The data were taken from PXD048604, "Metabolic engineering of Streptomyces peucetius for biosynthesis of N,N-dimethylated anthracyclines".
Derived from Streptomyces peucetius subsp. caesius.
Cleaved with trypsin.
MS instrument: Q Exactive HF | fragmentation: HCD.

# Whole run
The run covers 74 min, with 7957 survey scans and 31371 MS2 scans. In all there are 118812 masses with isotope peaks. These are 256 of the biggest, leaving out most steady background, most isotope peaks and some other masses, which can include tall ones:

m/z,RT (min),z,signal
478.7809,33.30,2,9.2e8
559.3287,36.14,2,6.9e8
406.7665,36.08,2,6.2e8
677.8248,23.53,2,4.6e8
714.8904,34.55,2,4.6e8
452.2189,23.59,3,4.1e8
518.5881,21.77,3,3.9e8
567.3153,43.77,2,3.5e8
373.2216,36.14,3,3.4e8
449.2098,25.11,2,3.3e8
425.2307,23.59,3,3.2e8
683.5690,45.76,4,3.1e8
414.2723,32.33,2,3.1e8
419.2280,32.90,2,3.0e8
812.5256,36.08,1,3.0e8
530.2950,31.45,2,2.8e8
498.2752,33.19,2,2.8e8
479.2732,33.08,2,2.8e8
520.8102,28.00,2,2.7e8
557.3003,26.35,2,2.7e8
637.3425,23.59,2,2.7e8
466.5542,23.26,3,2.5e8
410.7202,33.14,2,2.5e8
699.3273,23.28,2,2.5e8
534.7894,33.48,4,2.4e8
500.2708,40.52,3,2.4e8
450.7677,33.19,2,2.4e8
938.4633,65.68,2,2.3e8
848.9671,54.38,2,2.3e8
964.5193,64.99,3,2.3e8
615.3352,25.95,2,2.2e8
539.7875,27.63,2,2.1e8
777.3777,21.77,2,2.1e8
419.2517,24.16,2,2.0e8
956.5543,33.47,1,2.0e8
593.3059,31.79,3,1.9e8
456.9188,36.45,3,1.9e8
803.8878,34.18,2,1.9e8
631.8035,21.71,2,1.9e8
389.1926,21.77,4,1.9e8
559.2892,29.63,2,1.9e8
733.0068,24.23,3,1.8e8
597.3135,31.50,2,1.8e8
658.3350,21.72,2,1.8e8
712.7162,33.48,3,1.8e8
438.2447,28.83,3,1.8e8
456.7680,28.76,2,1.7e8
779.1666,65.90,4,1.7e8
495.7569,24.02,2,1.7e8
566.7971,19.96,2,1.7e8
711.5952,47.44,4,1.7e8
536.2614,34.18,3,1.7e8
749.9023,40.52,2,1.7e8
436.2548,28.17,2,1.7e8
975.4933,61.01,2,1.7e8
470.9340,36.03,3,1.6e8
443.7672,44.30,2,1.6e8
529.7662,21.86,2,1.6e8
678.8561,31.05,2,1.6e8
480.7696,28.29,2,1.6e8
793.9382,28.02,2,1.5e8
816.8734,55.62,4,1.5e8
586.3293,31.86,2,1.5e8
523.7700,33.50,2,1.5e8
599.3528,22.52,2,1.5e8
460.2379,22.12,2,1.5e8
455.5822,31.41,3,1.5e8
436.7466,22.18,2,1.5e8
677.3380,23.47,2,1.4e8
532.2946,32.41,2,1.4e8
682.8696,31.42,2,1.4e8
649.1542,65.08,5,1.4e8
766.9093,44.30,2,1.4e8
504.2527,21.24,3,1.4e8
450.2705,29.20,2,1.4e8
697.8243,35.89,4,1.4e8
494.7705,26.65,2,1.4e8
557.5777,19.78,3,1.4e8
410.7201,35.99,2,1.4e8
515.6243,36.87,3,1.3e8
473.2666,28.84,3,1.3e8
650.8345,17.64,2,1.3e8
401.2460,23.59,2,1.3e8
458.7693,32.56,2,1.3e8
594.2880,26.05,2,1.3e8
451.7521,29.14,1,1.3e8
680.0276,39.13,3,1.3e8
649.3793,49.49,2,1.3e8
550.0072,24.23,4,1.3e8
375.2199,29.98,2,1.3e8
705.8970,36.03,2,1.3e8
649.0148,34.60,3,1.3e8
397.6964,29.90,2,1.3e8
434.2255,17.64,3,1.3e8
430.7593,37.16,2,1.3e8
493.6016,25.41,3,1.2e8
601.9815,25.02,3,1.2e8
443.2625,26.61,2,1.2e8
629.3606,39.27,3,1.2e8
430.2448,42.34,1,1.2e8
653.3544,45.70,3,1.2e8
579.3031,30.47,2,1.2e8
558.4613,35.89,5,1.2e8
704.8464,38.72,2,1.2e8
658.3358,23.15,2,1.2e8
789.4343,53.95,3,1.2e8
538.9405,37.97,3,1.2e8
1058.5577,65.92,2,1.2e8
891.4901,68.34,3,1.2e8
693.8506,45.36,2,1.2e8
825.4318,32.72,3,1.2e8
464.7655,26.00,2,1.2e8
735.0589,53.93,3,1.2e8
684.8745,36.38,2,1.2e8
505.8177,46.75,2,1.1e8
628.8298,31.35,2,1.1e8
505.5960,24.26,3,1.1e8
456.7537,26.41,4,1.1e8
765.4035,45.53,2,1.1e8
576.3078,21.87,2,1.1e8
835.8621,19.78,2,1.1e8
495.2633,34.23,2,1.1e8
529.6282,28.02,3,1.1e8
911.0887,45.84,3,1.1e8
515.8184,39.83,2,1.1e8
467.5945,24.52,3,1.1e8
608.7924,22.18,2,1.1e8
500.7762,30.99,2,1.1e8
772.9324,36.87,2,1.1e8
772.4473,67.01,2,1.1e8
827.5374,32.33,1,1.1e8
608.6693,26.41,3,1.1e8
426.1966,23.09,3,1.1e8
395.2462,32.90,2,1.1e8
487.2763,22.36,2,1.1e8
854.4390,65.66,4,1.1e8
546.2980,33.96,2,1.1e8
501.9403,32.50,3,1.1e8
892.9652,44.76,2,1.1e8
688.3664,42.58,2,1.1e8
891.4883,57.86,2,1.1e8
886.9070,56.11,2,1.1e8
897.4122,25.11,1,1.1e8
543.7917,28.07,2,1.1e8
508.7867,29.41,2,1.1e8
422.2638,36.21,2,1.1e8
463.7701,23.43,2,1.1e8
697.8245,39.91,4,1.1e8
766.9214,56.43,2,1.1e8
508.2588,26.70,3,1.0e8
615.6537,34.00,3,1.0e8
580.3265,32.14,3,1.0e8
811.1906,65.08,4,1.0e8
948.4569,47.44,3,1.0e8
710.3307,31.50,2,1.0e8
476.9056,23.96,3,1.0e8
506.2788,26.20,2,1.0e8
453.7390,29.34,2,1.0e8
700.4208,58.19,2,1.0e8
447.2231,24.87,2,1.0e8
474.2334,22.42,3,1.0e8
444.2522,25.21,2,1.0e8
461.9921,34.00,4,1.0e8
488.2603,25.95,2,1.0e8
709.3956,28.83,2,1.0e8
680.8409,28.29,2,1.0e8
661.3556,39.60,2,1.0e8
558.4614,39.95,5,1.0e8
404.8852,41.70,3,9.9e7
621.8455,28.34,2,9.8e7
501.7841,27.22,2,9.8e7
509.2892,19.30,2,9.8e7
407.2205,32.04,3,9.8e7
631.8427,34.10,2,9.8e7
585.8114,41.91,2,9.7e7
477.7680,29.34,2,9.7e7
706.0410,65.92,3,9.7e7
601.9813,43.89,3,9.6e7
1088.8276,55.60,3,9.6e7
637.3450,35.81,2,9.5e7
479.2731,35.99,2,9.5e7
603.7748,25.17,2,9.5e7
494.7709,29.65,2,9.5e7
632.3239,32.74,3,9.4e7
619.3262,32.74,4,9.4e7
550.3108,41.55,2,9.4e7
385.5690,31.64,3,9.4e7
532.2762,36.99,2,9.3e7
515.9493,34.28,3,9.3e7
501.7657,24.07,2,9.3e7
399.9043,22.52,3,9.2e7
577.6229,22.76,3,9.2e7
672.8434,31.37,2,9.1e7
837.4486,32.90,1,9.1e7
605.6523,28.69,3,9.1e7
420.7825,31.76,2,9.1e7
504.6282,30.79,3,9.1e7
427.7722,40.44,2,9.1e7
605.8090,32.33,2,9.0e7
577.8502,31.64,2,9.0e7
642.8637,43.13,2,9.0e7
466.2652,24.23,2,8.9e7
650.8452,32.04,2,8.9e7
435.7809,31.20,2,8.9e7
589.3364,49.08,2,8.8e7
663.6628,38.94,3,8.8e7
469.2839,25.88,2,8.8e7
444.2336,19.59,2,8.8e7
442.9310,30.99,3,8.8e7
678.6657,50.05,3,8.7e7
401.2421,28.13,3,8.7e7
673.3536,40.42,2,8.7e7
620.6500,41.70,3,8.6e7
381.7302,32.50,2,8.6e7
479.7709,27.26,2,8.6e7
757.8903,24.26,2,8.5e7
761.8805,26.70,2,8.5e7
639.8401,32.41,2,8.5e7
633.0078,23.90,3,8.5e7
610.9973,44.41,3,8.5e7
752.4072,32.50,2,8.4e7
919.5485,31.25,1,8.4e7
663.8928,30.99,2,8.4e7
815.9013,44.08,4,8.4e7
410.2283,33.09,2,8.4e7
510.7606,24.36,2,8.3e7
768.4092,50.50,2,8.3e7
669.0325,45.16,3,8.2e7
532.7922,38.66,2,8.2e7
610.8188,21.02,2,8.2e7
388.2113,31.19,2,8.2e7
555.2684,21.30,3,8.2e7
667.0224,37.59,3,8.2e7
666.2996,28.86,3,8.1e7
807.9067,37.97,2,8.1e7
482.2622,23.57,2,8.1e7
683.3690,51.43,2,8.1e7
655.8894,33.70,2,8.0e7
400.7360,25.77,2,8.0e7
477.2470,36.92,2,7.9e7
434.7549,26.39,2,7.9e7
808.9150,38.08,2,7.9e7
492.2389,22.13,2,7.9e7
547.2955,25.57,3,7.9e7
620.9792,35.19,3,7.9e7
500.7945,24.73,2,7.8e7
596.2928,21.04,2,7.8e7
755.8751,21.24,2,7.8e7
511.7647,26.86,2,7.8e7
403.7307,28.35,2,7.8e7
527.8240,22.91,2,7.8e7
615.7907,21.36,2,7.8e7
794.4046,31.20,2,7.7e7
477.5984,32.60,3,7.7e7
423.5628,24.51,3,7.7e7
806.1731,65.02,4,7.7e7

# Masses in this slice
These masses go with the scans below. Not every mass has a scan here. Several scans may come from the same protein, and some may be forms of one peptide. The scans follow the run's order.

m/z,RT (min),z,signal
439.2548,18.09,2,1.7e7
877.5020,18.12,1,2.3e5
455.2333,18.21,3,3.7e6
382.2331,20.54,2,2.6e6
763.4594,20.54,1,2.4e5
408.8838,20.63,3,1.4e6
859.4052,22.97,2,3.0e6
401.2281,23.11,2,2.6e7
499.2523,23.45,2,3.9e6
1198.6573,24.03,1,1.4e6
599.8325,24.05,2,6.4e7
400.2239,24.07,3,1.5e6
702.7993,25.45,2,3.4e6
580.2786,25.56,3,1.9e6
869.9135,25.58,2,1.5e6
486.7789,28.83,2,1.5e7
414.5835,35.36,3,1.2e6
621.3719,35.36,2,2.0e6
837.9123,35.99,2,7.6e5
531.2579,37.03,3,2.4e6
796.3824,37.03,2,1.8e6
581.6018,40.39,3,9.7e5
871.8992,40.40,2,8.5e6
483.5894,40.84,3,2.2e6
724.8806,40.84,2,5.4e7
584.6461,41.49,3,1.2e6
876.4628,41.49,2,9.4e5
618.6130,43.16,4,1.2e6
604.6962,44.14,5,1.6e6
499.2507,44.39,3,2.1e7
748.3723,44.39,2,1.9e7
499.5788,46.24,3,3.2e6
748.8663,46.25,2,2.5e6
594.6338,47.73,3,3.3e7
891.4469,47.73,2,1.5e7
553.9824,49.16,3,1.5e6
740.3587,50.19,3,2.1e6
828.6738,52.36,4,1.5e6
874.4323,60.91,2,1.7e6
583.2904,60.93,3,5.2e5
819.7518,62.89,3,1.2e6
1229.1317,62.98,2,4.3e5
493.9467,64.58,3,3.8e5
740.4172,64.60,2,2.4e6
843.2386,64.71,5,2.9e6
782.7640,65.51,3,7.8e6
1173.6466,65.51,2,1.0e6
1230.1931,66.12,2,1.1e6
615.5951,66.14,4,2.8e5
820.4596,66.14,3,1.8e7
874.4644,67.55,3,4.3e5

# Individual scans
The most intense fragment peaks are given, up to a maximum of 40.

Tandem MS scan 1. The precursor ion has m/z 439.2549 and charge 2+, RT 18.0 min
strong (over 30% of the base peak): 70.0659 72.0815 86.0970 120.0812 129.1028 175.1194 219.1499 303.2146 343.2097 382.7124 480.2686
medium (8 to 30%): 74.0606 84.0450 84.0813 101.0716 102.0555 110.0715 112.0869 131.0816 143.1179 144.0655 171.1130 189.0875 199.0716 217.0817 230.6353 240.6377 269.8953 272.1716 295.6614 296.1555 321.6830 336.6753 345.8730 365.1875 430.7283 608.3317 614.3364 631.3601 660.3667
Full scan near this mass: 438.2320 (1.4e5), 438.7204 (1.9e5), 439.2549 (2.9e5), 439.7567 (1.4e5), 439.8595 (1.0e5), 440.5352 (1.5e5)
What it could be:
* IGVQHAPR (confident, 99%)
Protein: DUF3107 domain-containing protein (OGH68_24140, A0ABY6IB80)
Matched peaks:
immonium P 70.0659
immonium V 72.0815
immonium Q-NH3 84.0450
immonium L/I 86.0970
immonium Q 101.0716
immonium H 110.0715
immonium R-NH3 112.0869
a2 143.1179
b2 171.1130
y1 175.1194
y4^2+ 240.6377
y2 272.1716
y5-NH3^2+ 296.1555
y3 343.2097
y7^2+ 382.7124
y4 480.2686
y5 608.3317

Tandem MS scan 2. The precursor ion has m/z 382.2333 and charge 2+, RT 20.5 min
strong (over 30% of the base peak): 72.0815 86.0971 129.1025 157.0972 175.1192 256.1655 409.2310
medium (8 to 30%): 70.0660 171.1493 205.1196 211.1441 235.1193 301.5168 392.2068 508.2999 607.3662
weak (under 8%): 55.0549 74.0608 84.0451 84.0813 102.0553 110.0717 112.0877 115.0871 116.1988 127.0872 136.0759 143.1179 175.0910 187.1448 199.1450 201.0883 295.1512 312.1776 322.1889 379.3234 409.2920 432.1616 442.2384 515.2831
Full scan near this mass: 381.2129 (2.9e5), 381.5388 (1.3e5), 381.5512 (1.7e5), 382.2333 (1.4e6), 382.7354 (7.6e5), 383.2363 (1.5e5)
What it could be:
* GVVVPHR (confident, 99%)
Protein: Amino acid adenylation domain-containing protein (OGH68_27495, A0ABY6ICX1)
Matched peaks:
immonium P 70.0660
immonium V 72.0815
immonium H 110.0717
immonium R-NH3 112.0877
a2 129.1025
b2 157.0972
internal VV-CO 171.1493
y1 175.1192
internal VV 199.1450
internal PH 235.1193
b3 256.1655
y2-NH3 295.1512
y2 312.1776
y3-NH3 392.2068
y3 409.2310
y4 508.2999
y5 607.3662

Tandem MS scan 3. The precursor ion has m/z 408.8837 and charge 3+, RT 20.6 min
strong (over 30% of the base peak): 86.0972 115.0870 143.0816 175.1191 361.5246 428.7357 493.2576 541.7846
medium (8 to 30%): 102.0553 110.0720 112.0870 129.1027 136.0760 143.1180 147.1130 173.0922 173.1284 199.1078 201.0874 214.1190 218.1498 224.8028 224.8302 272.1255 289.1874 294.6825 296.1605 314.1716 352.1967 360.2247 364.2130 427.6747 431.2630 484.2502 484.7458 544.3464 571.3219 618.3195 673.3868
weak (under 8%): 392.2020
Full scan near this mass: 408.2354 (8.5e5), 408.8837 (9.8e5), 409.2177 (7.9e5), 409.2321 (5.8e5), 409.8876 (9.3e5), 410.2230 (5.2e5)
What it could be:
* AAPEERPGLER (confident, 99%)
Matched peaks:
immonium L/I 86.0972
immonium E 102.0553
immonium R-NH3 112.0870
a2 115.0870
b2 143.0816
y1 175.1191
y9^3+ 361.5246
y6^2+ 364.2130
y7^2+ 428.7357
y8-H2O^2+ 484.2502
y8-NH3^2+ 484.7458
y8^2+ 493.2576
y9^2+ 541.7846
y5 571.3219

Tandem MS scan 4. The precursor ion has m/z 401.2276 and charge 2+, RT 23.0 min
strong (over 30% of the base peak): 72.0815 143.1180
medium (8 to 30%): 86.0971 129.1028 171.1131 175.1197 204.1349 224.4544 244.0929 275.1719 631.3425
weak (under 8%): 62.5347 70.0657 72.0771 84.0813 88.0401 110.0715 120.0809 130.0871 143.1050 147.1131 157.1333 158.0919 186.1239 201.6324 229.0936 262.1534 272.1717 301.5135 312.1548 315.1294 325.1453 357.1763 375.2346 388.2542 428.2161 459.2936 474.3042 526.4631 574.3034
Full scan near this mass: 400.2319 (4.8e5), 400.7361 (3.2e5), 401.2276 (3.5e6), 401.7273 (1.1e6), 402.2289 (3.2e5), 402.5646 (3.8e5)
What it could be:
* AVGDALAGK (confident, 99%)
Protein: DUF3107 domain-containing protein (OGH68_24140, A0ABY6IB80)
Matched peaks:
immonium V 72.0815
immonium K-NH3 84.0813
immonium L/I 86.0971
immonium D 88.0401
y1-H2O 129.1028
y1-NH3 130.0871
a2 143.1180
y1 147.1131
b2 171.1131
y2-H2O 186.1239
y2 204.1349
internal GDA 244.0929
y3 275.1719
internal GDAL 357.1763
y4 388.2542
y5 459.2936
y7 631.3425

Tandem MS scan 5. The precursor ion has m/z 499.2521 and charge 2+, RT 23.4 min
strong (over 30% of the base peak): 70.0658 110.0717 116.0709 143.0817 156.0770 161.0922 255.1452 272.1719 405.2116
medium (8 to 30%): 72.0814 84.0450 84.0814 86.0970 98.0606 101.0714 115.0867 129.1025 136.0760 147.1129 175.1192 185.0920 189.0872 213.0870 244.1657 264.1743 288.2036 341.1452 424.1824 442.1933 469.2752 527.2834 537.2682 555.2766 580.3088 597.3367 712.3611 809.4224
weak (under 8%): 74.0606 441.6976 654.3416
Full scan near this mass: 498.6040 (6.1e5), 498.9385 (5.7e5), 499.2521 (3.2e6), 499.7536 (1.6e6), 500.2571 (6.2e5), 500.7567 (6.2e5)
What it could be:
* STPDQTIVH (confident, 99%)
Protein: TerD family protein (OGH68_16525, A0ABY6IAE5)
Matched peaks:
immonium P 70.0658
immonium V 72.0814
immonium T 74.0606
immonium Q-NH3 84.0450
immonium L/I 86.0970
immonium Q 101.0714
immonium H 110.0717
y1 156.0770
a2 161.0922
internal PD-CO 185.0920
b2 189.0872
internal PD 213.0870
y2 255.1452
internal PDQ 341.1452
y7^2+ 405.2116
internal TPDQ 442.1933
y4 469.2752
internal PDQTI 555.2766
y5-NH3 580.3088
y5 597.3367
internal PDQTIV 654.3416
y6 712.3611
y7 809.4224

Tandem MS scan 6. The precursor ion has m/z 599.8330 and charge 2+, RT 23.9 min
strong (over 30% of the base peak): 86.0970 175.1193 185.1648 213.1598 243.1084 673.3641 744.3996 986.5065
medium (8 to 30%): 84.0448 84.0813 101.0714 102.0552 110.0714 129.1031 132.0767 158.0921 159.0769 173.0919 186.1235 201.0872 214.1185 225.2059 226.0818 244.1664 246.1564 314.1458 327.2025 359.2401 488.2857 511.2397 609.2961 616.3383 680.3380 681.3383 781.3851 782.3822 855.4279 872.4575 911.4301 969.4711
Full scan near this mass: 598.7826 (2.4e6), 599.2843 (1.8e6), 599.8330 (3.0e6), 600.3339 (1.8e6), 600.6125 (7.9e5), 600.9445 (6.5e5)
What it could be:
* IVNQAGGAEIAR (confident, 99%)
Protein: TerD family protein (OGH68_16525, A0ABY6IAE5)
Matched peaks:
immonium E-H2O 84.0448
immonium L/I 86.0970
immonium Q 101.0714
immonium E 102.0552
y1-NH3 158.0921
internal AE-CO 173.0919
y1 175.1193
a2 185.1648
internal VN-CO 186.1235
internal AE 201.0872
b2 213.1598
internal VN 214.1185
internal NQ 243.1084
y2 246.1564
internal NQA 314.1458
b3 327.2025
y3 359.2401
y4 488.2857
y6 616.3383
y7 673.3641
y8 744.3996
y9-NH3 855.4279
y9 872.4575
y10-NH3 969.4711
y10 986.5065

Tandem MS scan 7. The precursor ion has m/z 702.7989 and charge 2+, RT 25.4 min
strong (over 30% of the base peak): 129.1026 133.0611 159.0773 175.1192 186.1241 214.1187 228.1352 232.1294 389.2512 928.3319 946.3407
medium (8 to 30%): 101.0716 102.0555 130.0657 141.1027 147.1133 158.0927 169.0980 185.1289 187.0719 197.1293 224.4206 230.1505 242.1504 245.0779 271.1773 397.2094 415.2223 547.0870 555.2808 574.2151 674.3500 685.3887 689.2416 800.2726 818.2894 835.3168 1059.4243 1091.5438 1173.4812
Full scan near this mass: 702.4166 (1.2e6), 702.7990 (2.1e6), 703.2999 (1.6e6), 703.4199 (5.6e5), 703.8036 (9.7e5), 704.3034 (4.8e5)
What it could be:
* TGEGGGDDEQINVN (confident, 99%)
Protein: TerD family protein (OGH68_16525, A0ABY6IAE5)
Matched peaks:
immonium Q 101.0716
immonium E 102.0555
y1 133.0611
b2 159.0773
y2-H2O 214.1187
y2 232.1294
b7 574.2151
b8 689.2416
b9-H2O 800.2726
b9 818.2894
b10-H2O 928.3319
b10 946.3407
b11 1059.4243
b12 1173.4812

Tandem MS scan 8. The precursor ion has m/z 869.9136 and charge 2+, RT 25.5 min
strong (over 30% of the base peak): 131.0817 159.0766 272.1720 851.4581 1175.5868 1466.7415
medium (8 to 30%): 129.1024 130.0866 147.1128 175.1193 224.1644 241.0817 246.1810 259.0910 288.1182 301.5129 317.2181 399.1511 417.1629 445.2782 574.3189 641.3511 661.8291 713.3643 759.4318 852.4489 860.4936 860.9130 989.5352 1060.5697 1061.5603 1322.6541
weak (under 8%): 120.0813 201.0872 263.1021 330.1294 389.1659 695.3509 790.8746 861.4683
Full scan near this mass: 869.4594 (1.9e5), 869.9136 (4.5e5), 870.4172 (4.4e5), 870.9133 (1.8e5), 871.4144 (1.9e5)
What it could be:
* SAEEFDAETK(cam)EQAVK (probable, 90%)
Matched peaks:
immonium F 120.0813
y1-H2O 129.1024
y1-NH3 130.0866
a2 131.0817
y1 147.1128
b2 159.0766
internal AE 201.0872
internal EE-H2O 241.0817
y2 246.1810
internal EE 259.0910
internal FD 263.1021
b3 288.1182
y3 317.2181
internal AEE 330.1294
a4 389.1659
b4-H2O 399.1511
b4 417.1629
y4 445.2782
y5 574.3189
y11^2+ 661.8291
y6 759.4318
y13^2+ 790.8746
y7 860.4936
precursor-H2O^2+ 860.9130
y8 989.5352
y9 1060.5697
y10 1175.5868
y11 1322.6541

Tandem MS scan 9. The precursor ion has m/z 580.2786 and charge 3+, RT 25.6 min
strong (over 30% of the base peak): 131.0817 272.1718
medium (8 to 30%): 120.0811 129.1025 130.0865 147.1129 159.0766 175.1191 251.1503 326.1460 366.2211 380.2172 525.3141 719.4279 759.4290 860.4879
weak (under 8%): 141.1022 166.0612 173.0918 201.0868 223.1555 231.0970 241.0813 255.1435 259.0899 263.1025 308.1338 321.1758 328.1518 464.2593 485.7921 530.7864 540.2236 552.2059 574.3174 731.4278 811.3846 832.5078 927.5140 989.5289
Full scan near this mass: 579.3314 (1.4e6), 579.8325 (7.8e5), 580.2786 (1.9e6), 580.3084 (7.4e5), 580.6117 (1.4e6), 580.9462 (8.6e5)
The same neutral mass as scan 8, in a different charge state and at about the same time. Recurring here: that scan's b2, y1, y5, y6, y7 and y8.
What it could be:
* SAEEFDAETK(cam)EQAVK (probable, 90%)
Matched peaks:
immonium F 120.0811
y1-H2O 129.1025
y1-NH3 130.0865
a2 131.0817
y1 147.1129
b2 159.0766
y6^2+ 380.2172
y9^2+ 530.7864
y5 574.3174
y6 759.4290
y7 860.4879
y8 989.5289

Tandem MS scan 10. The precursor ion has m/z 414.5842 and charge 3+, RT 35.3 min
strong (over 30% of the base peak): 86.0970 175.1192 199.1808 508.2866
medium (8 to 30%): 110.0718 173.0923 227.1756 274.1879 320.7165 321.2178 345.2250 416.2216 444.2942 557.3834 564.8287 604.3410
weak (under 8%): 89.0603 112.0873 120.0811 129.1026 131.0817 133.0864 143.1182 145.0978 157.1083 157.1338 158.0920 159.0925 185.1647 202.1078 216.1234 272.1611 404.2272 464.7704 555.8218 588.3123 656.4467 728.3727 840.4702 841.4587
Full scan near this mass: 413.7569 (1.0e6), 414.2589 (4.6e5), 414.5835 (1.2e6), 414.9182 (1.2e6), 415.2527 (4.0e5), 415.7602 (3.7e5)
What it could be:
* LLSALRNEGLR (confident, 99%)
Matched peaks:
immonium L/I 86.0970
immonium R-NH3 112.0873
y1-H2O 157.1083
y1-NH3 158.0920
y1 175.1192
a2 199.1808
b2 227.1756
internal LSA 272.1611
y3 345.2250
y8^2+ 464.7704
y9^2+ 508.2866
y10-H2O^2+ 555.8218
y10^2+ 564.8287
y5 588.3123
y7-NH3 840.4702

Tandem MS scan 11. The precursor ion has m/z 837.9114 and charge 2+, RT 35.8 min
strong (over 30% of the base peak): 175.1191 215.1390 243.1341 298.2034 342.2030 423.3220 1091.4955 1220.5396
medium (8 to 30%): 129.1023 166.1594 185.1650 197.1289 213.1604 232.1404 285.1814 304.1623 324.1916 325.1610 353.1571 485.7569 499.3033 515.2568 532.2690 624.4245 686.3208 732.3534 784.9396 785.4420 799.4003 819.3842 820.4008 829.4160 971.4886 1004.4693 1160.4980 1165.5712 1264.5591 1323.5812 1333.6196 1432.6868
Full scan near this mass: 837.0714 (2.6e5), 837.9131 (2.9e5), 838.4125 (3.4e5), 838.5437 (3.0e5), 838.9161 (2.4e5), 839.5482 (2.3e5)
What it could be:
* EIVLESGQSAEEVER (confident, 99%)
Protein: DUF3107 domain-containing protein (OGH68_24140, A0ABY6IB80)
Matched peaks:
y1 175.1191
internal IV-CO 185.1650
internal IV 213.1604
a2 215.1390
b2 243.1341
y2 304.1623
b3-H2O 324.1916
b3 342.2030
y4 532.2690
y6 732.3534
y7 819.3842
y9 1004.4693
y10 1091.4955
y11 1220.5396
y12 1333.6196
y13 1432.6868

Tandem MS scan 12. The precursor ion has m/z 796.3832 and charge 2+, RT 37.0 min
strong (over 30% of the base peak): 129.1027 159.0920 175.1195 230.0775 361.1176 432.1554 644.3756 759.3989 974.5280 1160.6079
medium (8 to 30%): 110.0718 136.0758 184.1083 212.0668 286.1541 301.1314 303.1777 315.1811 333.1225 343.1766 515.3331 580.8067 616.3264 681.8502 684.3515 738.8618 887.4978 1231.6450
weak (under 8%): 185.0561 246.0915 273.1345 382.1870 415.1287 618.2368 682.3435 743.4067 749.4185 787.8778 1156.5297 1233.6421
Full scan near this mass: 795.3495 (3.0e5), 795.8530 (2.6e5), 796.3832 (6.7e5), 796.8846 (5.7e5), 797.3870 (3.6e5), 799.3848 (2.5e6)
What it could be:
* DNMAWSKDELVQR (confident, 99%)
Matched peaks:
immonium W 159.0920
y1 175.1195
b2-H2O 212.0668
b2 230.0775
internal NM 246.0915
y2-NH3 286.1541
y2 303.1777
a3 333.1225
b3 361.1176
b4-NH3 415.1287
b4 432.1554
y4 515.3331
y9^2+ 580.8067
y10^2+ 616.3264
b5 618.2368
y5 644.3756
y11^2+ 681.8502
y12^2+ 738.8618
y6 759.3989
y7 887.4978
y8 974.5280
y9 1160.6079
y10 1231.6450

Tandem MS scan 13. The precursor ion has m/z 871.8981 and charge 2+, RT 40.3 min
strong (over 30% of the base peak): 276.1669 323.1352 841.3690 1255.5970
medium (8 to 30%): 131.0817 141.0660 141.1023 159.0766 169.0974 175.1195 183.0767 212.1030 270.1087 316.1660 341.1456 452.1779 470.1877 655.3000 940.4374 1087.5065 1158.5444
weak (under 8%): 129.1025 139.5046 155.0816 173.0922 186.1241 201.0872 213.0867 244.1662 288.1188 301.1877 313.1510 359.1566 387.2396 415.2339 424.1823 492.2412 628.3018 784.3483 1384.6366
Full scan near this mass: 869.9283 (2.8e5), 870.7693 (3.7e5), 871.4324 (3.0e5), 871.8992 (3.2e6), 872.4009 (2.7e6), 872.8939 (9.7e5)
What it could be:
* EAGTEPAFVGEYTDTR (confident, 99%)
Matched peaks:
internal GT-CO 131.0817
internal GT-H2O 141.0660
internal PA-CO 141.1023
internal GT 159.0766
internal PA 169.0974
a2 173.0922
y1 175.1195
b2-H2O 183.0767
b2 201.0872
internal GTE-H2O 270.1087
y2 276.1669
internal GTE 288.1188
internal PAF 316.1660
b4-H2O 341.1456
b4 359.1566
internal PAFV 415.2339
b5-H2O 470.1877
y4 492.2412
y11^2+ 628.3018
y5 655.3000
y6 784.3483
y7 841.3690
y8 940.4374
y9 1087.5065
y10 1158.5444
y11 1255.5970
y12 1384.6366

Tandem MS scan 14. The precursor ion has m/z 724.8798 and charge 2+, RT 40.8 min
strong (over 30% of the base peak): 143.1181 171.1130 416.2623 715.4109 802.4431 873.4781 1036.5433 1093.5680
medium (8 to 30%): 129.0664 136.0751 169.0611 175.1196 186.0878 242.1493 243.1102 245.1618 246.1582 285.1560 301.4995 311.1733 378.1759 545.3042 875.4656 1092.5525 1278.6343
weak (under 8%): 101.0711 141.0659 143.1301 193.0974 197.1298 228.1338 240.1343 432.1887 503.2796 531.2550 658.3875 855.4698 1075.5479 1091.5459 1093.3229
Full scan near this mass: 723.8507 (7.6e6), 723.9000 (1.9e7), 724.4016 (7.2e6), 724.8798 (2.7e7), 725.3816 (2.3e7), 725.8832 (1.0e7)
What it could be:
* AVGQGYASGLEGIAR (confident, 99%)
Protein: TerD family protein (OGH68_16525, A0ABY6IAE5)
Matched peaks:
immonium Q 101.0711
immonium Y 136.0751
a2 143.1181
b2 171.1130
y1 175.1196
internal GQ 186.0878
b3 228.1338
internal GIA 242.1493
internal GQG 243.1102
y2 246.1582
internal VGQ 285.1560
y4 416.2623
y5 545.3042
y6 658.3875
y7 715.4109
y8 802.4431
y9-H2O 855.4698
y9 873.4781
y10 1036.5433
y11-H2O 1075.5479
y11 1093.5680
y13 1278.6343

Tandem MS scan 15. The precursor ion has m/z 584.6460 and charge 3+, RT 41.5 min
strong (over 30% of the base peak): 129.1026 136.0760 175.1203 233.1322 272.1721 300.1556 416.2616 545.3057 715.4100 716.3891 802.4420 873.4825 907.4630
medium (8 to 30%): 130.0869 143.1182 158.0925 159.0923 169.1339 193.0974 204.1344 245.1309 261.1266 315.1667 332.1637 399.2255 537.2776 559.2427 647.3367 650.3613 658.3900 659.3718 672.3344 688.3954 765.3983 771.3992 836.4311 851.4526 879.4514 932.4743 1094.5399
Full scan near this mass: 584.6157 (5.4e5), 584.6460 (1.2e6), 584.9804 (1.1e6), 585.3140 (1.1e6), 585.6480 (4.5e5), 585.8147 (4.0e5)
Compared with scan 14, this peptide measures about 303.17 Da heavier. The peaks in common include scan 14's y1, y4, y5, y6, y7, y8 and y9.
What it could be:
* FRAVGQGYASGLEGIAR (confident, 99%)
Protein: TerD family protein (OGH68_16525, A0ABY6IAE5)
Matched peaks:
immonium Y 136.0760
y1-NH3 158.0925
y1 175.1203
internal GLE 300.1556
y4 416.2616
y5 545.3057
y6 658.3900
b6 659.3718
a7 688.3954
y7 715.4100
b7 716.3891
y8 802.4420
a8 851.4526
y9 873.4825
b8 879.4514
b9-H2O 932.4743
b11 1094.5399

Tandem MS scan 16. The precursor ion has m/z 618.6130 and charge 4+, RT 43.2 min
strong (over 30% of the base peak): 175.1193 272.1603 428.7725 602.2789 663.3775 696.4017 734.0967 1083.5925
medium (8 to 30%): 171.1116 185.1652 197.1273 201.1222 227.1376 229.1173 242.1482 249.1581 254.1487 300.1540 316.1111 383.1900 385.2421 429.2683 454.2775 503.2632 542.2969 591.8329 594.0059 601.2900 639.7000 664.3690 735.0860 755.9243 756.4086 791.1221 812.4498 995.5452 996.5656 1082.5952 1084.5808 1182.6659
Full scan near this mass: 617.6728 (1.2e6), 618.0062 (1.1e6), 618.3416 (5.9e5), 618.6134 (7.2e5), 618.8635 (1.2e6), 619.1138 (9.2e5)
What it could be:
* TGLLVAHRLPQAATADRVVVLDR (probable, 90%)
Matched peaks:
internal GL 171.1116
y1 175.1193
internal LD-CO 201.1222
internal LD 229.1173
b3-H2O 254.1487
b3 272.1603
b4 385.2421
y7^2+ 428.7725
y16^3+ 594.0059
y17^3+ 639.7000
y18^3+ 663.3775
y19^3+ 696.4017
y20^3+ 734.0967
y14^2+ 755.9243

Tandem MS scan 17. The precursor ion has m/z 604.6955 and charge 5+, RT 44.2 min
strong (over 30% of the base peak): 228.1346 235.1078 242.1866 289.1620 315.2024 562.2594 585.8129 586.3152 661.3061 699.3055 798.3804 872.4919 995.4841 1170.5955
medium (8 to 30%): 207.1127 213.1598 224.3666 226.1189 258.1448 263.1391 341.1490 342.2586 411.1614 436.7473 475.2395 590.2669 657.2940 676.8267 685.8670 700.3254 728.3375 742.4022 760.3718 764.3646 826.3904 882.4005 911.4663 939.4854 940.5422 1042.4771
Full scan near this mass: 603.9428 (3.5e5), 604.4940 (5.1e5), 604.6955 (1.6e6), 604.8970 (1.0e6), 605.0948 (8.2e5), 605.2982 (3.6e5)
What it could be:
* VASDAHFVFFN(deam)NKSTPDQTIVHTGDNR at M+1 (possible, 45%)
* VASDAHFVFFNN(deam)KSTPDQTIVHTGDNR at M+1 (possible, 40%)
* another sequence or form (unlikely, 15%)
Protein: TerD family protein (OGH68_16525, A0ABY6IAE5)
Matched peaks, assuming the first:
b3 258.1448
y2 289.1620
internal SDAH 411.1614
y5 562.2594
y12^2+ 676.8267
y6 699.3055
b7 728.3375
y20^3+ 764.3646
y7 798.3804
y15-NH3^2+ 826.3904
y8 911.4663
y9-NH3 995.4841

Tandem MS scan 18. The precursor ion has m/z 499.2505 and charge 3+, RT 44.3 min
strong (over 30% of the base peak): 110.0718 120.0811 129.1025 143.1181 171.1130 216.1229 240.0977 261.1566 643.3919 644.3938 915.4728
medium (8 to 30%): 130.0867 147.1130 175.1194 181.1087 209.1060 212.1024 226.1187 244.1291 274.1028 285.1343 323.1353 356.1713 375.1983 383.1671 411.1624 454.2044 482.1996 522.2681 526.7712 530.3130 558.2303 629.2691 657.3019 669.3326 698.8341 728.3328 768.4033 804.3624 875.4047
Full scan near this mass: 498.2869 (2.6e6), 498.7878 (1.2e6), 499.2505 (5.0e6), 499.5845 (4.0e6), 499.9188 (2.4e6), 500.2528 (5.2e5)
What it could be:
* VASDAHFVFFNNK (confident, 99%)
Protein: TerD family protein (OGH68_16525, A0ABY6IAE5)
Matched peaks:
immonium H 110.0718
immonium F 120.0811
y1-H2O 129.1025
y1-NH3 130.0867
a2 143.1181
y1 147.1130
b2 171.1130
y2-NH3 244.1291
y2 261.1566
internal ASD 274.1028
internal HF 285.1343
internal AHF 356.1713
y3 375.1983
internal SDAH 411.1624
y4 522.2681
y8^2+ 526.7712
y5 669.3326
y12^2+ 698.8341
b7 728.3328
y6 768.4033
y7 915.4728

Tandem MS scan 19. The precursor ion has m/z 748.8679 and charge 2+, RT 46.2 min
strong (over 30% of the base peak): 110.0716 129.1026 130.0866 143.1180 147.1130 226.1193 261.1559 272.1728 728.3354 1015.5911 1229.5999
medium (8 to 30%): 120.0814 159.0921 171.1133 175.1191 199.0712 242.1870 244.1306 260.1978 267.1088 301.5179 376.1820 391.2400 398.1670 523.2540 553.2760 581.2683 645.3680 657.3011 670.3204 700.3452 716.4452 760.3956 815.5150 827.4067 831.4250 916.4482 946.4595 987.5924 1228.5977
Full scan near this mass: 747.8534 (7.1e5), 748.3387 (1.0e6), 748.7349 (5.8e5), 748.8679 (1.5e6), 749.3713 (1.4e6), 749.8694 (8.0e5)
Compared with scan 18, this peptide measures about 0.99 Da heavier. Shared peaks include that scan's b2, b7, y1 and y2. Shifted by that mass: that scan's y3 to 376.1820, y4 to 523.2540, y5 to 670.3204, y7 to 916.4482.
What it could be:
* VASDAHFVFFN(deam)NK (probable, 95%)
Protein: TerD family protein (OGH68_16525, A0ABY6IAE5)
Matched peaks:
immonium H 110.0716
immonium F 120.0814
y1-H2O 129.1026
y1-NH3 130.0866
a2 143.1180
y1 147.1130
b2 171.1133
y2-NH3 244.1306
y2 261.1559
y3 376.1820
y4 523.2540
a6 553.2760
b6 581.2683
y5 670.3204
a7 700.3452
b7 728.3354
b8 827.4067
y7 916.4482

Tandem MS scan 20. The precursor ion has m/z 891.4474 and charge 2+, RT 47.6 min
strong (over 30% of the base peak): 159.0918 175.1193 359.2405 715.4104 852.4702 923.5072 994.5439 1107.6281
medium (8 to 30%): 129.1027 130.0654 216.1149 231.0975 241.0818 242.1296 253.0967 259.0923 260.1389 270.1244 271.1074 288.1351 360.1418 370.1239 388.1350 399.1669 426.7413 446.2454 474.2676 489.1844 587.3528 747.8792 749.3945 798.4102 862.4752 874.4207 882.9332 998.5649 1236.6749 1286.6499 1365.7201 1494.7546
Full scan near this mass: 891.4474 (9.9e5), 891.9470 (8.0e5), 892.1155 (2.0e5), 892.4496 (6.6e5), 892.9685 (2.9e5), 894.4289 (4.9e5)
What it could be:
* WTEEELAAHQLDALR (confident, 99%)
Matched peaks:
immonium W 159.0918
y1 175.1193
internal TE 231.0975
internal EE-H2O 241.0818
internal EE 259.0923
a2 260.1389
b2-H2O 270.1244
b2 288.1351
y3 359.2405
internal TEE 360.1418
internal EEE-H2O 370.1239
internal EEE 388.1350
b3-H2O 399.1669
y7^2+ 426.7413
y4 474.2676
internal TEEE 489.1844
y5 587.3528
y6 715.4104
y13^2+ 747.8792
y14^2+ 798.4102
y7 852.4702
precursor-NH3^2+ 882.9332
y8 923.5072
y9 994.5439
y10 1107.6281
y11 1236.6749
y12 1365.7201
y13 1494.7546

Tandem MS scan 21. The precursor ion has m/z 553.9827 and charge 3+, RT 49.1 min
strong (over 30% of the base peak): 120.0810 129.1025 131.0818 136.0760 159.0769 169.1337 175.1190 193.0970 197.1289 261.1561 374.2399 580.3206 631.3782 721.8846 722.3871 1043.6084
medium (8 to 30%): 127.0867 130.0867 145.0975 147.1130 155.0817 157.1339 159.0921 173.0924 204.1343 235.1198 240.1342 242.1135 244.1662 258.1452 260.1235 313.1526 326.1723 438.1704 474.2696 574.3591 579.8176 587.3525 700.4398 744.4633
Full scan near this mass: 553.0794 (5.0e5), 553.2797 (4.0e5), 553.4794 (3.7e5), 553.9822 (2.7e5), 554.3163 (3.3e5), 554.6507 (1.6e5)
What it could be:
* SATASAKGELLGSLLGGK (confident, 99%)
Matched peaks:
y1-H2O 129.1025
y1-NH3 130.0867
y3^2+ 131.0818
internal AT-CO 145.0975
y1 147.1130
internal AT-H2O 155.0817
b2 159.0769
internal AT 173.0924
y2 204.1343
internal LGS-H2O 240.1342
b3-H2O 242.1135
y5^2+ 244.1662
internal LGS 258.1452
b3 260.1235
y3 261.1561
b4-H2O 313.1526
y4 374.2399
y6 574.3591
y7 631.3782
y8 744.4633
y11 1043.6084

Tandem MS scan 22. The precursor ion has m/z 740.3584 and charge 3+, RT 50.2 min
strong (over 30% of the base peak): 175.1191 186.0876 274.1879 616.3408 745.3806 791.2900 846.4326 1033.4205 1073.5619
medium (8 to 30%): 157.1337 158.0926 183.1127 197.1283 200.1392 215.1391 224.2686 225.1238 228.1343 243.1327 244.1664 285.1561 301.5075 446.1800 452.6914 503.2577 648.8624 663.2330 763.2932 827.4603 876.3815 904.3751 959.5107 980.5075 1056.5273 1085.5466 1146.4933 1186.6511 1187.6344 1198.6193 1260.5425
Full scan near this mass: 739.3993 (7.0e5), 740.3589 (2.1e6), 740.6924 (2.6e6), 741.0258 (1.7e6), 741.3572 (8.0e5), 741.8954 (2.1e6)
What it could be:
* RC(cam)EGC(cam)QLELNITEVND(me)VR (possible, 60%)
* RC(cam)EGC(cam)QLELNITE(me)VNDVR (unlikely, 10%)
* another sequence or form (unlikely, 30%)
Same sequence; the site is what is uncertain.
Matched peaks, assuming the first:
y1-NH3 158.0926
y1 175.1191
internal IT-H2O 197.1283
internal LN-CO 200.1392
internal IT 215.1391
internal LE-H2O 225.1238
internal LN 228.1343
internal LE 243.1327
y2 274.1879
b3 446.1800
b7^2+ 452.6914
y5 616.3408
b5 663.2330
y6 745.3806
a6 763.2932
b6 791.2900
y7 846.4326
a7 876.3815
b7 904.3751
y8 959.5107
b8 1033.4205
y9-NH3 1056.5273
y9 1073.5619
b9 1146.4933
y10 1186.6511
b10 1260.5425

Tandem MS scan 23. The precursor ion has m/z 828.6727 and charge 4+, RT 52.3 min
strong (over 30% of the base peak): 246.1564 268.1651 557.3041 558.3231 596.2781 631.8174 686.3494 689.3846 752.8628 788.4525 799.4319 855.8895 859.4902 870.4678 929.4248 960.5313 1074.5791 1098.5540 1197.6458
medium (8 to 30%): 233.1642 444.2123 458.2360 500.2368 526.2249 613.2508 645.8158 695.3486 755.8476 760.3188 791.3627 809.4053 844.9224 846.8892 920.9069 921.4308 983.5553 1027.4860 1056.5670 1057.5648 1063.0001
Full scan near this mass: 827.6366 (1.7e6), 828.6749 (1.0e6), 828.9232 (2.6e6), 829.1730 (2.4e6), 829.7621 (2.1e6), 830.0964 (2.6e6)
What it could be:
* EATSHPAPAHVPDAEAEFPVAINTAVSQEVVK (probable, 90%)
Matched peaks:
internal PVA 268.1651
internal VSQE 444.2123
b10^2+ 500.2368
b5 526.2249
internal PDAEAE 613.2508
y6 689.3846
b15^2+ 755.8476
y7 788.4525
b8 791.3627
b17-H2O^2+ 846.8892
b17^2+ 855.8895
y8 859.4902
b18^2+ 929.4248
y9 960.5313
b20^2+ 1027.4860
y10-H2O 1056.5670
y10-NH3 1057.5648
b21^2+ 1063.0001
y10 1074.5791

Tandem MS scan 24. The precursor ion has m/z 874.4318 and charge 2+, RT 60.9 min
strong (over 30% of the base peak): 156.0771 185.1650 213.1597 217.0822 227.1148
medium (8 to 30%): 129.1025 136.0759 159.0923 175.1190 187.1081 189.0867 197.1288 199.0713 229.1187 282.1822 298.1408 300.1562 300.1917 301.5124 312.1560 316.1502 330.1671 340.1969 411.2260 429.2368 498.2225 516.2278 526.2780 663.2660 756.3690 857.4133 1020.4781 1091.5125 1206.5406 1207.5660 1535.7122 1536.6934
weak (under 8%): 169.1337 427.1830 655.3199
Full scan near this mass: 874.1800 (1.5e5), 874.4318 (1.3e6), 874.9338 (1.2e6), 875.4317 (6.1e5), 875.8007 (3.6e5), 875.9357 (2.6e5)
What it could be:
* IVSEIDAYTTEWLAH (confident, 99%)
Matched peaks:
immonium Y 136.0759
y1 156.0771
immonium W 159.0923
a2 185.1650
internal VS 187.1081
internal SE-CO 189.0867
internal SE-H2O 199.0713
b2 213.1597
internal SE 217.0822
y2 227.1148
internal ID 229.1187
b3-H2O 282.1822
internal VSE-H2O 298.1408
internal IDA 300.1562
b3 300.1917
internal SEI-H2O 312.1560
internal VSE 316.1502
internal SEI 330.1671
y3 340.1969
b4-H2O 411.2260
b4 429.2368
y4 526.2780
y5 655.3199
y6 756.3690
y7 857.4133
y8 1020.4781
y9 1091.5125
y10 1206.5406
y13 1535.7122

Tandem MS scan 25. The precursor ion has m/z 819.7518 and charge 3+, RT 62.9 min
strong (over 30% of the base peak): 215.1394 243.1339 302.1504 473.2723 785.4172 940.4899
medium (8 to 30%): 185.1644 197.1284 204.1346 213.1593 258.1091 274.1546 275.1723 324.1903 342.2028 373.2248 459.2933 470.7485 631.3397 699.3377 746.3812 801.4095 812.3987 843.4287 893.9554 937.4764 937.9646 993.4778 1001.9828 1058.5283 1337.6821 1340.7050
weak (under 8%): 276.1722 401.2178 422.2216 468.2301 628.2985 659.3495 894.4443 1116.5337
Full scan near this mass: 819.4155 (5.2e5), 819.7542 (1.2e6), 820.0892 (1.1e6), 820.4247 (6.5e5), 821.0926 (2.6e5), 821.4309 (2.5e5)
Against scan 4, the neutral mass is about 1655.79 Da heavier. Recurring here: scan 4's y2, y3, y5 and y7.
What it could be:
* EIVLESGQSAEEVERAVGDALAGK (probable, 90%)
Protein: DUF3107 domain-containing protein (OGH68_24140, A0ABY6IB80)
Matched peaks:
y2 204.1346
a2 215.1394
b2 243.1339
y3 275.1723
b3-H2O 324.1903
b3 342.2028
y5 459.2933
y7 631.3397
y16^2+ 801.4095
y18^2+ 893.9554
y19^2+ 937.4764
y20-NH3^2+ 993.4778
y20^2+ 1001.9828
y21^2+ 1058.5283

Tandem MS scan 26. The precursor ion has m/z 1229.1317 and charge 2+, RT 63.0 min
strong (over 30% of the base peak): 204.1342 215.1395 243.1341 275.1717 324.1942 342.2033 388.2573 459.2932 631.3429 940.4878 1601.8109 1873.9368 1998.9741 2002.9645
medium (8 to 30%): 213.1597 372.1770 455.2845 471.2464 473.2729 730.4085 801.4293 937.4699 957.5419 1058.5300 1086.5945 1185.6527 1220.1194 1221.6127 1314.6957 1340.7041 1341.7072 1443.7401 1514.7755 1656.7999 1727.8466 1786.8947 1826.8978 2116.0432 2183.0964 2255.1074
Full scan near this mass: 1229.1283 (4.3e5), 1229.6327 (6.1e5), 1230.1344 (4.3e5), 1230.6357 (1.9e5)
Same neutral mass as scan 25, in a different charge state and at about the same time. Recurring here: that scan's b2, b3, y2, y3, y5, y7, y19^2+ and y21^2+.
What it could be:
* EIVLESGQSAEEVERAVGDALAGK (confident, 99%)
Protein: DUF3107 domain-containing protein (OGH68_24140, A0ABY6IB80)
Matched peaks:
y2 204.1342
internal IV 213.1597
a2 215.1395
b2 243.1341
y3 275.1717
b3-H2O 324.1942
b3 342.2033
y4 388.2573
b4 455.2845
y5 459.2932
y7 631.3429
y8 730.4085
y19^2+ 937.4699
y10 957.5419
y21^2+ 1058.5300
y11 1086.5945
y12 1185.6527
precursor-H2O^2+ 1220.1194
y13 1314.6957
y14 1443.7401
y15 1514.7755
y16 1601.8109
b15 1656.7999
b16 1727.8466
y18 1786.8947
b17 1826.8978
y19 1873.9368
b19 1998.9741
y20 2002.9645
y21 2116.0432
b21 2183.0964

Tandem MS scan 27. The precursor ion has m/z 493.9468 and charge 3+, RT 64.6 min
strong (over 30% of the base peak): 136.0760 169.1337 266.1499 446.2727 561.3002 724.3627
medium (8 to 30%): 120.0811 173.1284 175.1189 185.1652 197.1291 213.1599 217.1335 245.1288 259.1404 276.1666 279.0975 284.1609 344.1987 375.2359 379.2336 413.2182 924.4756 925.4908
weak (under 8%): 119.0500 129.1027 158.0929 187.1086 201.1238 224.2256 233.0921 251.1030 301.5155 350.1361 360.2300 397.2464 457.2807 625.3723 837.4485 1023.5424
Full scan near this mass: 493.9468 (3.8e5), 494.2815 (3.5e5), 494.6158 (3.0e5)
What it could be:
* IVFPVSIYDAVTR (confident, 99%)
Protein: TerD family protein (OGH68_16525, A0ABY6IAE5)
Matched peaks:
immonium F 120.0811
immonium Y 136.0760
y1-NH3 158.0929
internal PV-CO 169.1337
internal SI-CO 173.1284
y1 175.1189
a2 185.1652
internal VS 187.1086
internal PV 197.1291
internal SI 201.1238
b2 213.1599
internal FP-CO 217.1335
internal FP 245.1288
internal YD-CO 251.1030
y2-NH3 259.1404
internal PVS-H2O 266.1499
y2 276.1666
internal YD 279.0975
internal PVS 284.1609
internal VFP 344.1987
internal YDA 350.1361
b3 360.2300
y3 375.2359
internal PVSI 397.2464
y4 446.2727
b4 457.2807
y5 561.3002
b6-H2O 625.3723
y6 724.3627
y7 837.4485
y8 924.4756
y9 1023.5424

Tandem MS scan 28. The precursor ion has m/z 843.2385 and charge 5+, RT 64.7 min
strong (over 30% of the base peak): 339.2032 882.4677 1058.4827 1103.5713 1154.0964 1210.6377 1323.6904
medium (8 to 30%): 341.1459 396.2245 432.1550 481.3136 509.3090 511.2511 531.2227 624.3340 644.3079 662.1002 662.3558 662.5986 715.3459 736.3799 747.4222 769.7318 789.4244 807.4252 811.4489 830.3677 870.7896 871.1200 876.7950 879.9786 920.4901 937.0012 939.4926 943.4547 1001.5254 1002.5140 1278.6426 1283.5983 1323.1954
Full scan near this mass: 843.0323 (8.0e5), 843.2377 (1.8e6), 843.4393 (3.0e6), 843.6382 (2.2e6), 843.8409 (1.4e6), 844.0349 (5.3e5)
What it could be:
* C(cam)VGDVLADIDPQLGLPQLTGFENHQGITHLGPTARPFAR at M+1 (probable, 90%)
Matched peaks:
internal PQL 339.2032
internal DPQ 341.1459
internal PQLG 396.2245
b4 432.1550
internal PQLGL 509.3090
b5 531.2227
b6 644.3079
b7 715.3459
y14^2+ 747.4222
y21^3+ 769.7318
y22^3+ 807.4252
y15^2+ 811.4489
b8 830.3677
y16^2+ 879.9786
y24^3+ 882.4677
y17^2+ 937.0012
b9 943.4547
y18^2+ 1001.5254
b10 1058.4827
y20^2+ 1103.5713
y21^2+ 1154.0964
y22^2+ 1210.6377
b12 1283.5983
y24^2+ 1323.1954
y24^2+ isotope 1323.6904

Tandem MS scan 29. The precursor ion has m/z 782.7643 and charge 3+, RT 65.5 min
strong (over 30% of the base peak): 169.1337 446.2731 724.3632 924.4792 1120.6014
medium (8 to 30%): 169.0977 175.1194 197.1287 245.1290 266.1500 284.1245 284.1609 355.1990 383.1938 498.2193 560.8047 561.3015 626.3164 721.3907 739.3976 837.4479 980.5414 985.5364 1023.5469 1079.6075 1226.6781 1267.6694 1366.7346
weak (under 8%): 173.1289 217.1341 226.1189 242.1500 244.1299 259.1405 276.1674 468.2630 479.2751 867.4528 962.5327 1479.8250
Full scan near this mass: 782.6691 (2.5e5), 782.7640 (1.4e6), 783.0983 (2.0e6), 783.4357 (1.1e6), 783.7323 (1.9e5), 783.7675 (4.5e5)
Compared with scan 27, the neutral mass is about 866.45 Da heavier. Recurring here: that scan's y1, y2, y4, y5, y6, y7, y8 and y9. Moved by the same mass: scan 27's b2 to 1079.6075 (b11 here), b3 to 1226.6781 (b12 here).
What it could be:
* AGLPADVDKIVFPVSIYDAVTR (confident, 99%)
Protein: TerD family protein (OGH68_16525, A0ABY6IAE5)
Matched peaks:
internal PA 169.0977
internal PV-CO 169.1337
y1 175.1194
internal PV 197.1287
internal FP-CO 217.1341
b3 242.1500
internal DK 244.1299
internal FP 245.1290
y2-NH3 259.1405
internal PVS-H2O 266.1500
y2 276.1674
internal PAD 284.1245
internal PVS 284.1609
internal PADV 383.1938
y4 446.2731
internal PADVD 498.2193
y10^2+ 560.8047
y5 561.3015
internal PADVDK 626.3164
y6 724.3632
y7 837.4479
b9 867.4528
y8 924.4792
b10-H2O 962.5327
b10 980.5414
y9 1023.5469
b11 1079.6075
y10 1120.6014
b12 1226.6781
y11 1267.6694
y12 1366.7346
y13 1479.8250

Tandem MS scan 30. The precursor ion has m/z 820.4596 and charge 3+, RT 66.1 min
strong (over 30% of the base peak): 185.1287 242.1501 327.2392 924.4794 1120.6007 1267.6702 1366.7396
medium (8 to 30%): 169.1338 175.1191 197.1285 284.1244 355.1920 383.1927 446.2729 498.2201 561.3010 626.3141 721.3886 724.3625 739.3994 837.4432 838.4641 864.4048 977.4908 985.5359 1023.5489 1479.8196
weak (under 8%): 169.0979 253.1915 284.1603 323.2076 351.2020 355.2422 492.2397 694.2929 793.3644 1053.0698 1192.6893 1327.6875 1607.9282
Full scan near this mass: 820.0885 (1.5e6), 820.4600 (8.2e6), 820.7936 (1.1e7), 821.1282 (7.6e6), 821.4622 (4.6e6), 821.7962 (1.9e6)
Compared with scan 29, the neutral mass is about 113.09 Da heavier. Recurring here: scan 29's y6, y7, y8, y9, y10, y11, y12 and y13. Moved by the same mass: that scan's b11 to 1192.6893 (b12 here).
What it could be:
* LAGLPADVDKIVFPVSIYDAVTR (confident, 99%)
Protein: TerD family protein (OGH68_16525, A0ABY6IAE5)
Matched peaks:
internal PA 169.0979
internal PV-CO 169.1338
y1 175.1191
b2 185.1287
internal PV 197.1285
b3 242.1501
internal PAD 284.1244
internal PVS 284.1603
internal PADV 383.1927
y4 446.2729
internal PADVD 498.2201
y5 561.3010
internal PADVDK 626.3141
y6 724.3625
y7 837.4432
y8 924.4794
y9 1023.5489
y19^2+ 1053.0698
y10 1120.6007
b12 1192.6893
y11 1267.6702
y12 1366.7396
y13 1479.8196
y14 1607.9282

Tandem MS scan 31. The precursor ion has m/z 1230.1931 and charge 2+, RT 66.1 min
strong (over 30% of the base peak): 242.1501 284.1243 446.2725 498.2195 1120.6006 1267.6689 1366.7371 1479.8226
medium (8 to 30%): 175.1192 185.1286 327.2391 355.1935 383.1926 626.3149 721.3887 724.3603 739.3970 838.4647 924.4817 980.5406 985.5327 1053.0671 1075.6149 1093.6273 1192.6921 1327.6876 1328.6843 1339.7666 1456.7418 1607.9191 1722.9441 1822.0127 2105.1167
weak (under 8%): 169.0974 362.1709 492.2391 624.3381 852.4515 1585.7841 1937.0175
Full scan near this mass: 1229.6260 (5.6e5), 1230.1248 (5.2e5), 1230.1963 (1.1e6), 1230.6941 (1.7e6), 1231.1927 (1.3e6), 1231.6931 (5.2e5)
The same neutral mass as scan 30, at another charge and at about the same time. Recurring here: scan 30's y6, y8, y10, y11, y12, y13, y14 and y19^2+.
What it could be:
* LAGLPADVDKIVFPVSIYDAVTR (probable, 90%)
Protein: TerD family protein (OGH68_16525, A0ABY6IAE5)
Matched peaks:
internal PA 169.0974
y1 175.1192
b2 185.1286
b3 242.1501
internal PAD 284.1243
internal PADV 383.1926
y4 446.2725
internal PADVD 498.2195
internal PADVDK 626.3149
y6 724.3603
b9 852.4515
y8 924.4817
b10 980.5406
y19^2+ 1053.0671
b11-H2O 1075.6149
b11 1093.6273
y10 1120.6006
b12 1192.6921
y11 1267.6689
b13 1339.7666
y12 1366.7371
y13 1479.8226
y14 1607.9191
y15 1722.9441
y16 1822.0127
y19 2105.1167

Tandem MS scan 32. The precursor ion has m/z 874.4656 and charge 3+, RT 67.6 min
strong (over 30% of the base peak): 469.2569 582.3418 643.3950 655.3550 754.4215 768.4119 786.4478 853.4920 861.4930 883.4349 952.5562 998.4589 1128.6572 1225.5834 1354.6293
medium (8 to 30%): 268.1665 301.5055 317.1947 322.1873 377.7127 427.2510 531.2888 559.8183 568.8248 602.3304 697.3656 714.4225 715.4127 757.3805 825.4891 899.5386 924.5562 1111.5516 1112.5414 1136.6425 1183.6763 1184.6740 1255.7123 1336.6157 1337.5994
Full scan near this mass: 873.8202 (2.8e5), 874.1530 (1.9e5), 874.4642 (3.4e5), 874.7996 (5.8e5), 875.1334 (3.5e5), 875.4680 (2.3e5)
What it could be:
* LRGAAADVVVTTIENLDDADIFFR (probable, 90%)
Protein: TetR/AcrR family transcriptional regulator (OGH68_07170, A0ABY6I2R7)
Matched peaks:
y2 322.1873
b8^2+ 377.7127
b9^2+ 427.2510
y3 469.2569
b12-H2O^2+ 568.8248
y4 582.3418
b7 655.3550
y5 697.3656
b8 754.4215
y6 768.4119
b9 853.4920
y7 883.4349
b10 952.5562
y8 998.4589
y9 1111.5516
b12-H2O 1136.6425
y10 1225.5834
y11-H2O 1336.6157
y11-NH3 1337.5994
y11 1354.6293

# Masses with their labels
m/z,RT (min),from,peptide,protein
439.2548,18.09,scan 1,IGVQHAPR,DUF3107 domain-containing protein (A0ABY6IB80)
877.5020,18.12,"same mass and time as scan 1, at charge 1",IGVQHAPR,DUF3107 domain-containing protein (A0ABY6IB80)
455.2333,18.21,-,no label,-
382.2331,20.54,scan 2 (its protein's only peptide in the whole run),GVVVPHR,Amino acid adenylation domain-containing protein (A0ABY6ICX1) (rests on one peptide)
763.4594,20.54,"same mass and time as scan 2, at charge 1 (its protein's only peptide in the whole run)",GVVVPHR,Amino acid adenylation domain-containing protein (A0ABY6ICX1) (rests on one peptide)
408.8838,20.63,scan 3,AAPEERPGLER,-
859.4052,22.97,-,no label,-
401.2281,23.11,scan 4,AVGDALAGK,DUF3107 domain-containing protein (A0ABY6IB80)
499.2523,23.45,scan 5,STPDQTIVH,TerD family protein (A0ABY6IAE5)
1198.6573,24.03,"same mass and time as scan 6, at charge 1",IVNQAGGAEIAR,TerD family protein (A0ABY6IAE5)
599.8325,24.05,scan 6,IVNQAGGAEIAR,TerD family protein (A0ABY6IAE5)
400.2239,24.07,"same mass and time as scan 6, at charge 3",IVNQAGGAEIAR,TerD family protein (A0ABY6IAE5)
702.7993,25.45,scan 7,TGEGGGDDEQINVN,TerD family protein (A0ABY6IAE5)
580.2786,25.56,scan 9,SAEEFDAETK(cam)EQAVK,-
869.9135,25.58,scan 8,SAEEFDAETK(cam)EQAVK,-
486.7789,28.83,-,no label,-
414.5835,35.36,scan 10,LLSALRNEGLR,-
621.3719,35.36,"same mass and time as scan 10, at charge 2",LLSALRNEGLR,-
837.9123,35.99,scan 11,EIVLESGQSAEEVER,DUF3107 domain-containing protein (A0ABY6IB80)
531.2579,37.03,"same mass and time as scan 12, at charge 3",DNMAWSKDELVQR,-
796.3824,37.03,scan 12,DNMAWSKDELVQR,-
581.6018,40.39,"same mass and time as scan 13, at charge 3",EAGTEPAFVGEYTDTR,-
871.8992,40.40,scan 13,EAGTEPAFVGEYTDTR,-
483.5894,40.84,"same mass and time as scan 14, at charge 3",AVGQGYASGLEGIAR,TerD family protein (A0ABY6IAE5)
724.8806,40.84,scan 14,AVGQGYASGLEGIAR,TerD family protein (A0ABY6IAE5)
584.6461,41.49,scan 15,FRAVGQGYASGLEGIAR,TerD family protein (A0ABY6IAE5)
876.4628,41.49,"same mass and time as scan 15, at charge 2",FRAVGQGYASGLEGIAR,TerD family protein (A0ABY6IAE5)
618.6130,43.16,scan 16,TGLLVAHRLPQAATADRVVVLDR,-
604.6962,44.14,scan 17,VASDAHFVFFN(deam)NKSTPDQTIVHTGDNR at M+1 (uncertain),TerD family protein (A0ABY6IAE5)
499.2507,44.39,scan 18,VASDAHFVFFNNK,TerD family protein (A0ABY6IAE5)
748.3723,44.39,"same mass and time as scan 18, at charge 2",VASDAHFVFFNNK,TerD family protein (A0ABY6IAE5)
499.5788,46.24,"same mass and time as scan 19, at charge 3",VASDAHFVFFN(deam)NK,TerD family protein (A0ABY6IAE5)
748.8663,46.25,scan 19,VASDAHFVFFN(deam)NK,TerD family protein (A0ABY6IAE5)
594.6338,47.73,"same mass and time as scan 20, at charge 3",WTEEELAAHQLDALR,-
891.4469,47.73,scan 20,WTEEELAAHQLDALR,-
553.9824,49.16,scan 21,SATASAKGELLGSLLGGK,-
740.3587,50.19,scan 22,RC(cam)EGC(cam)QLELNITEVND(me)VR (uncertain),-
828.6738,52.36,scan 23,EATSHPAPAHVPDAEAEFPVAINTAVSQEVVK,-
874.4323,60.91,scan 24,IVSEIDAYTTEWLAH,-
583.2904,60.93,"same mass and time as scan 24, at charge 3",IVSEIDAYTTEWLAH,-
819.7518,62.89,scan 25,EIVLESGQSAEEVERAVGDALAGK,DUF3107 domain-containing protein (A0ABY6IB80)
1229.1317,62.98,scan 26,EIVLESGQSAEEVERAVGDALAGK,DUF3107 domain-containing protein (A0ABY6IB80)
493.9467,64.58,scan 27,IVFPVSIYDAVTR,TerD family protein (A0ABY6IAE5)
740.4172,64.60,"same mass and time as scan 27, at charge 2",IVFPVSIYDAVTR,TerD family protein (A0ABY6IAE5)
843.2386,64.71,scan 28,C(cam)VGDVLADIDPQLGLPQLTGFENHQGITHLGPTARPFAR at M+1,-
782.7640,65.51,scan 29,AGLPADVDKIVFPVSIYDAVTR,TerD family protein (A0ABY6IAE5)
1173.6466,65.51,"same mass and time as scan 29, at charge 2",AGLPADVDKIVFPVSIYDAVTR,TerD family protein (A0ABY6IAE5)
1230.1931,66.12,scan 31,LAGLPADVDKIVFPVSIYDAVTR,TerD family protein (A0ABY6IAE5)
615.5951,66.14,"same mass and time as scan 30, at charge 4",LAGLPADVDKIVFPVSIYDAVTR,TerD family protein (A0ABY6IAE5)
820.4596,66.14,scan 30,LAGLPADVDKIVFPVSIYDAVTR,TerD family protein (A0ABY6IAE5)
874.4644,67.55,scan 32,LRGAAADVVVTTIENLDDADIFFR,TetR/AcrR family transcriptional regulator (A0ABY6I2R7)

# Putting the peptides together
- Scans 1, 4, 11, 25 and 26: 4 peptides of DUF3107 domain-containing protein (OGH68_24140, A0ABY6IB80). These scans cover residues 5-36 of its 75 residues.
- Scans 5, 6, 7, 14, 15, 17, 18, 19, 27, 29, 30 and 31: 10 peptides of TerD family protein (OGH68_16525, A0ABY6IAE5). These scans cover residues 54-117, 131-142 and 169-185 of its 191 residues.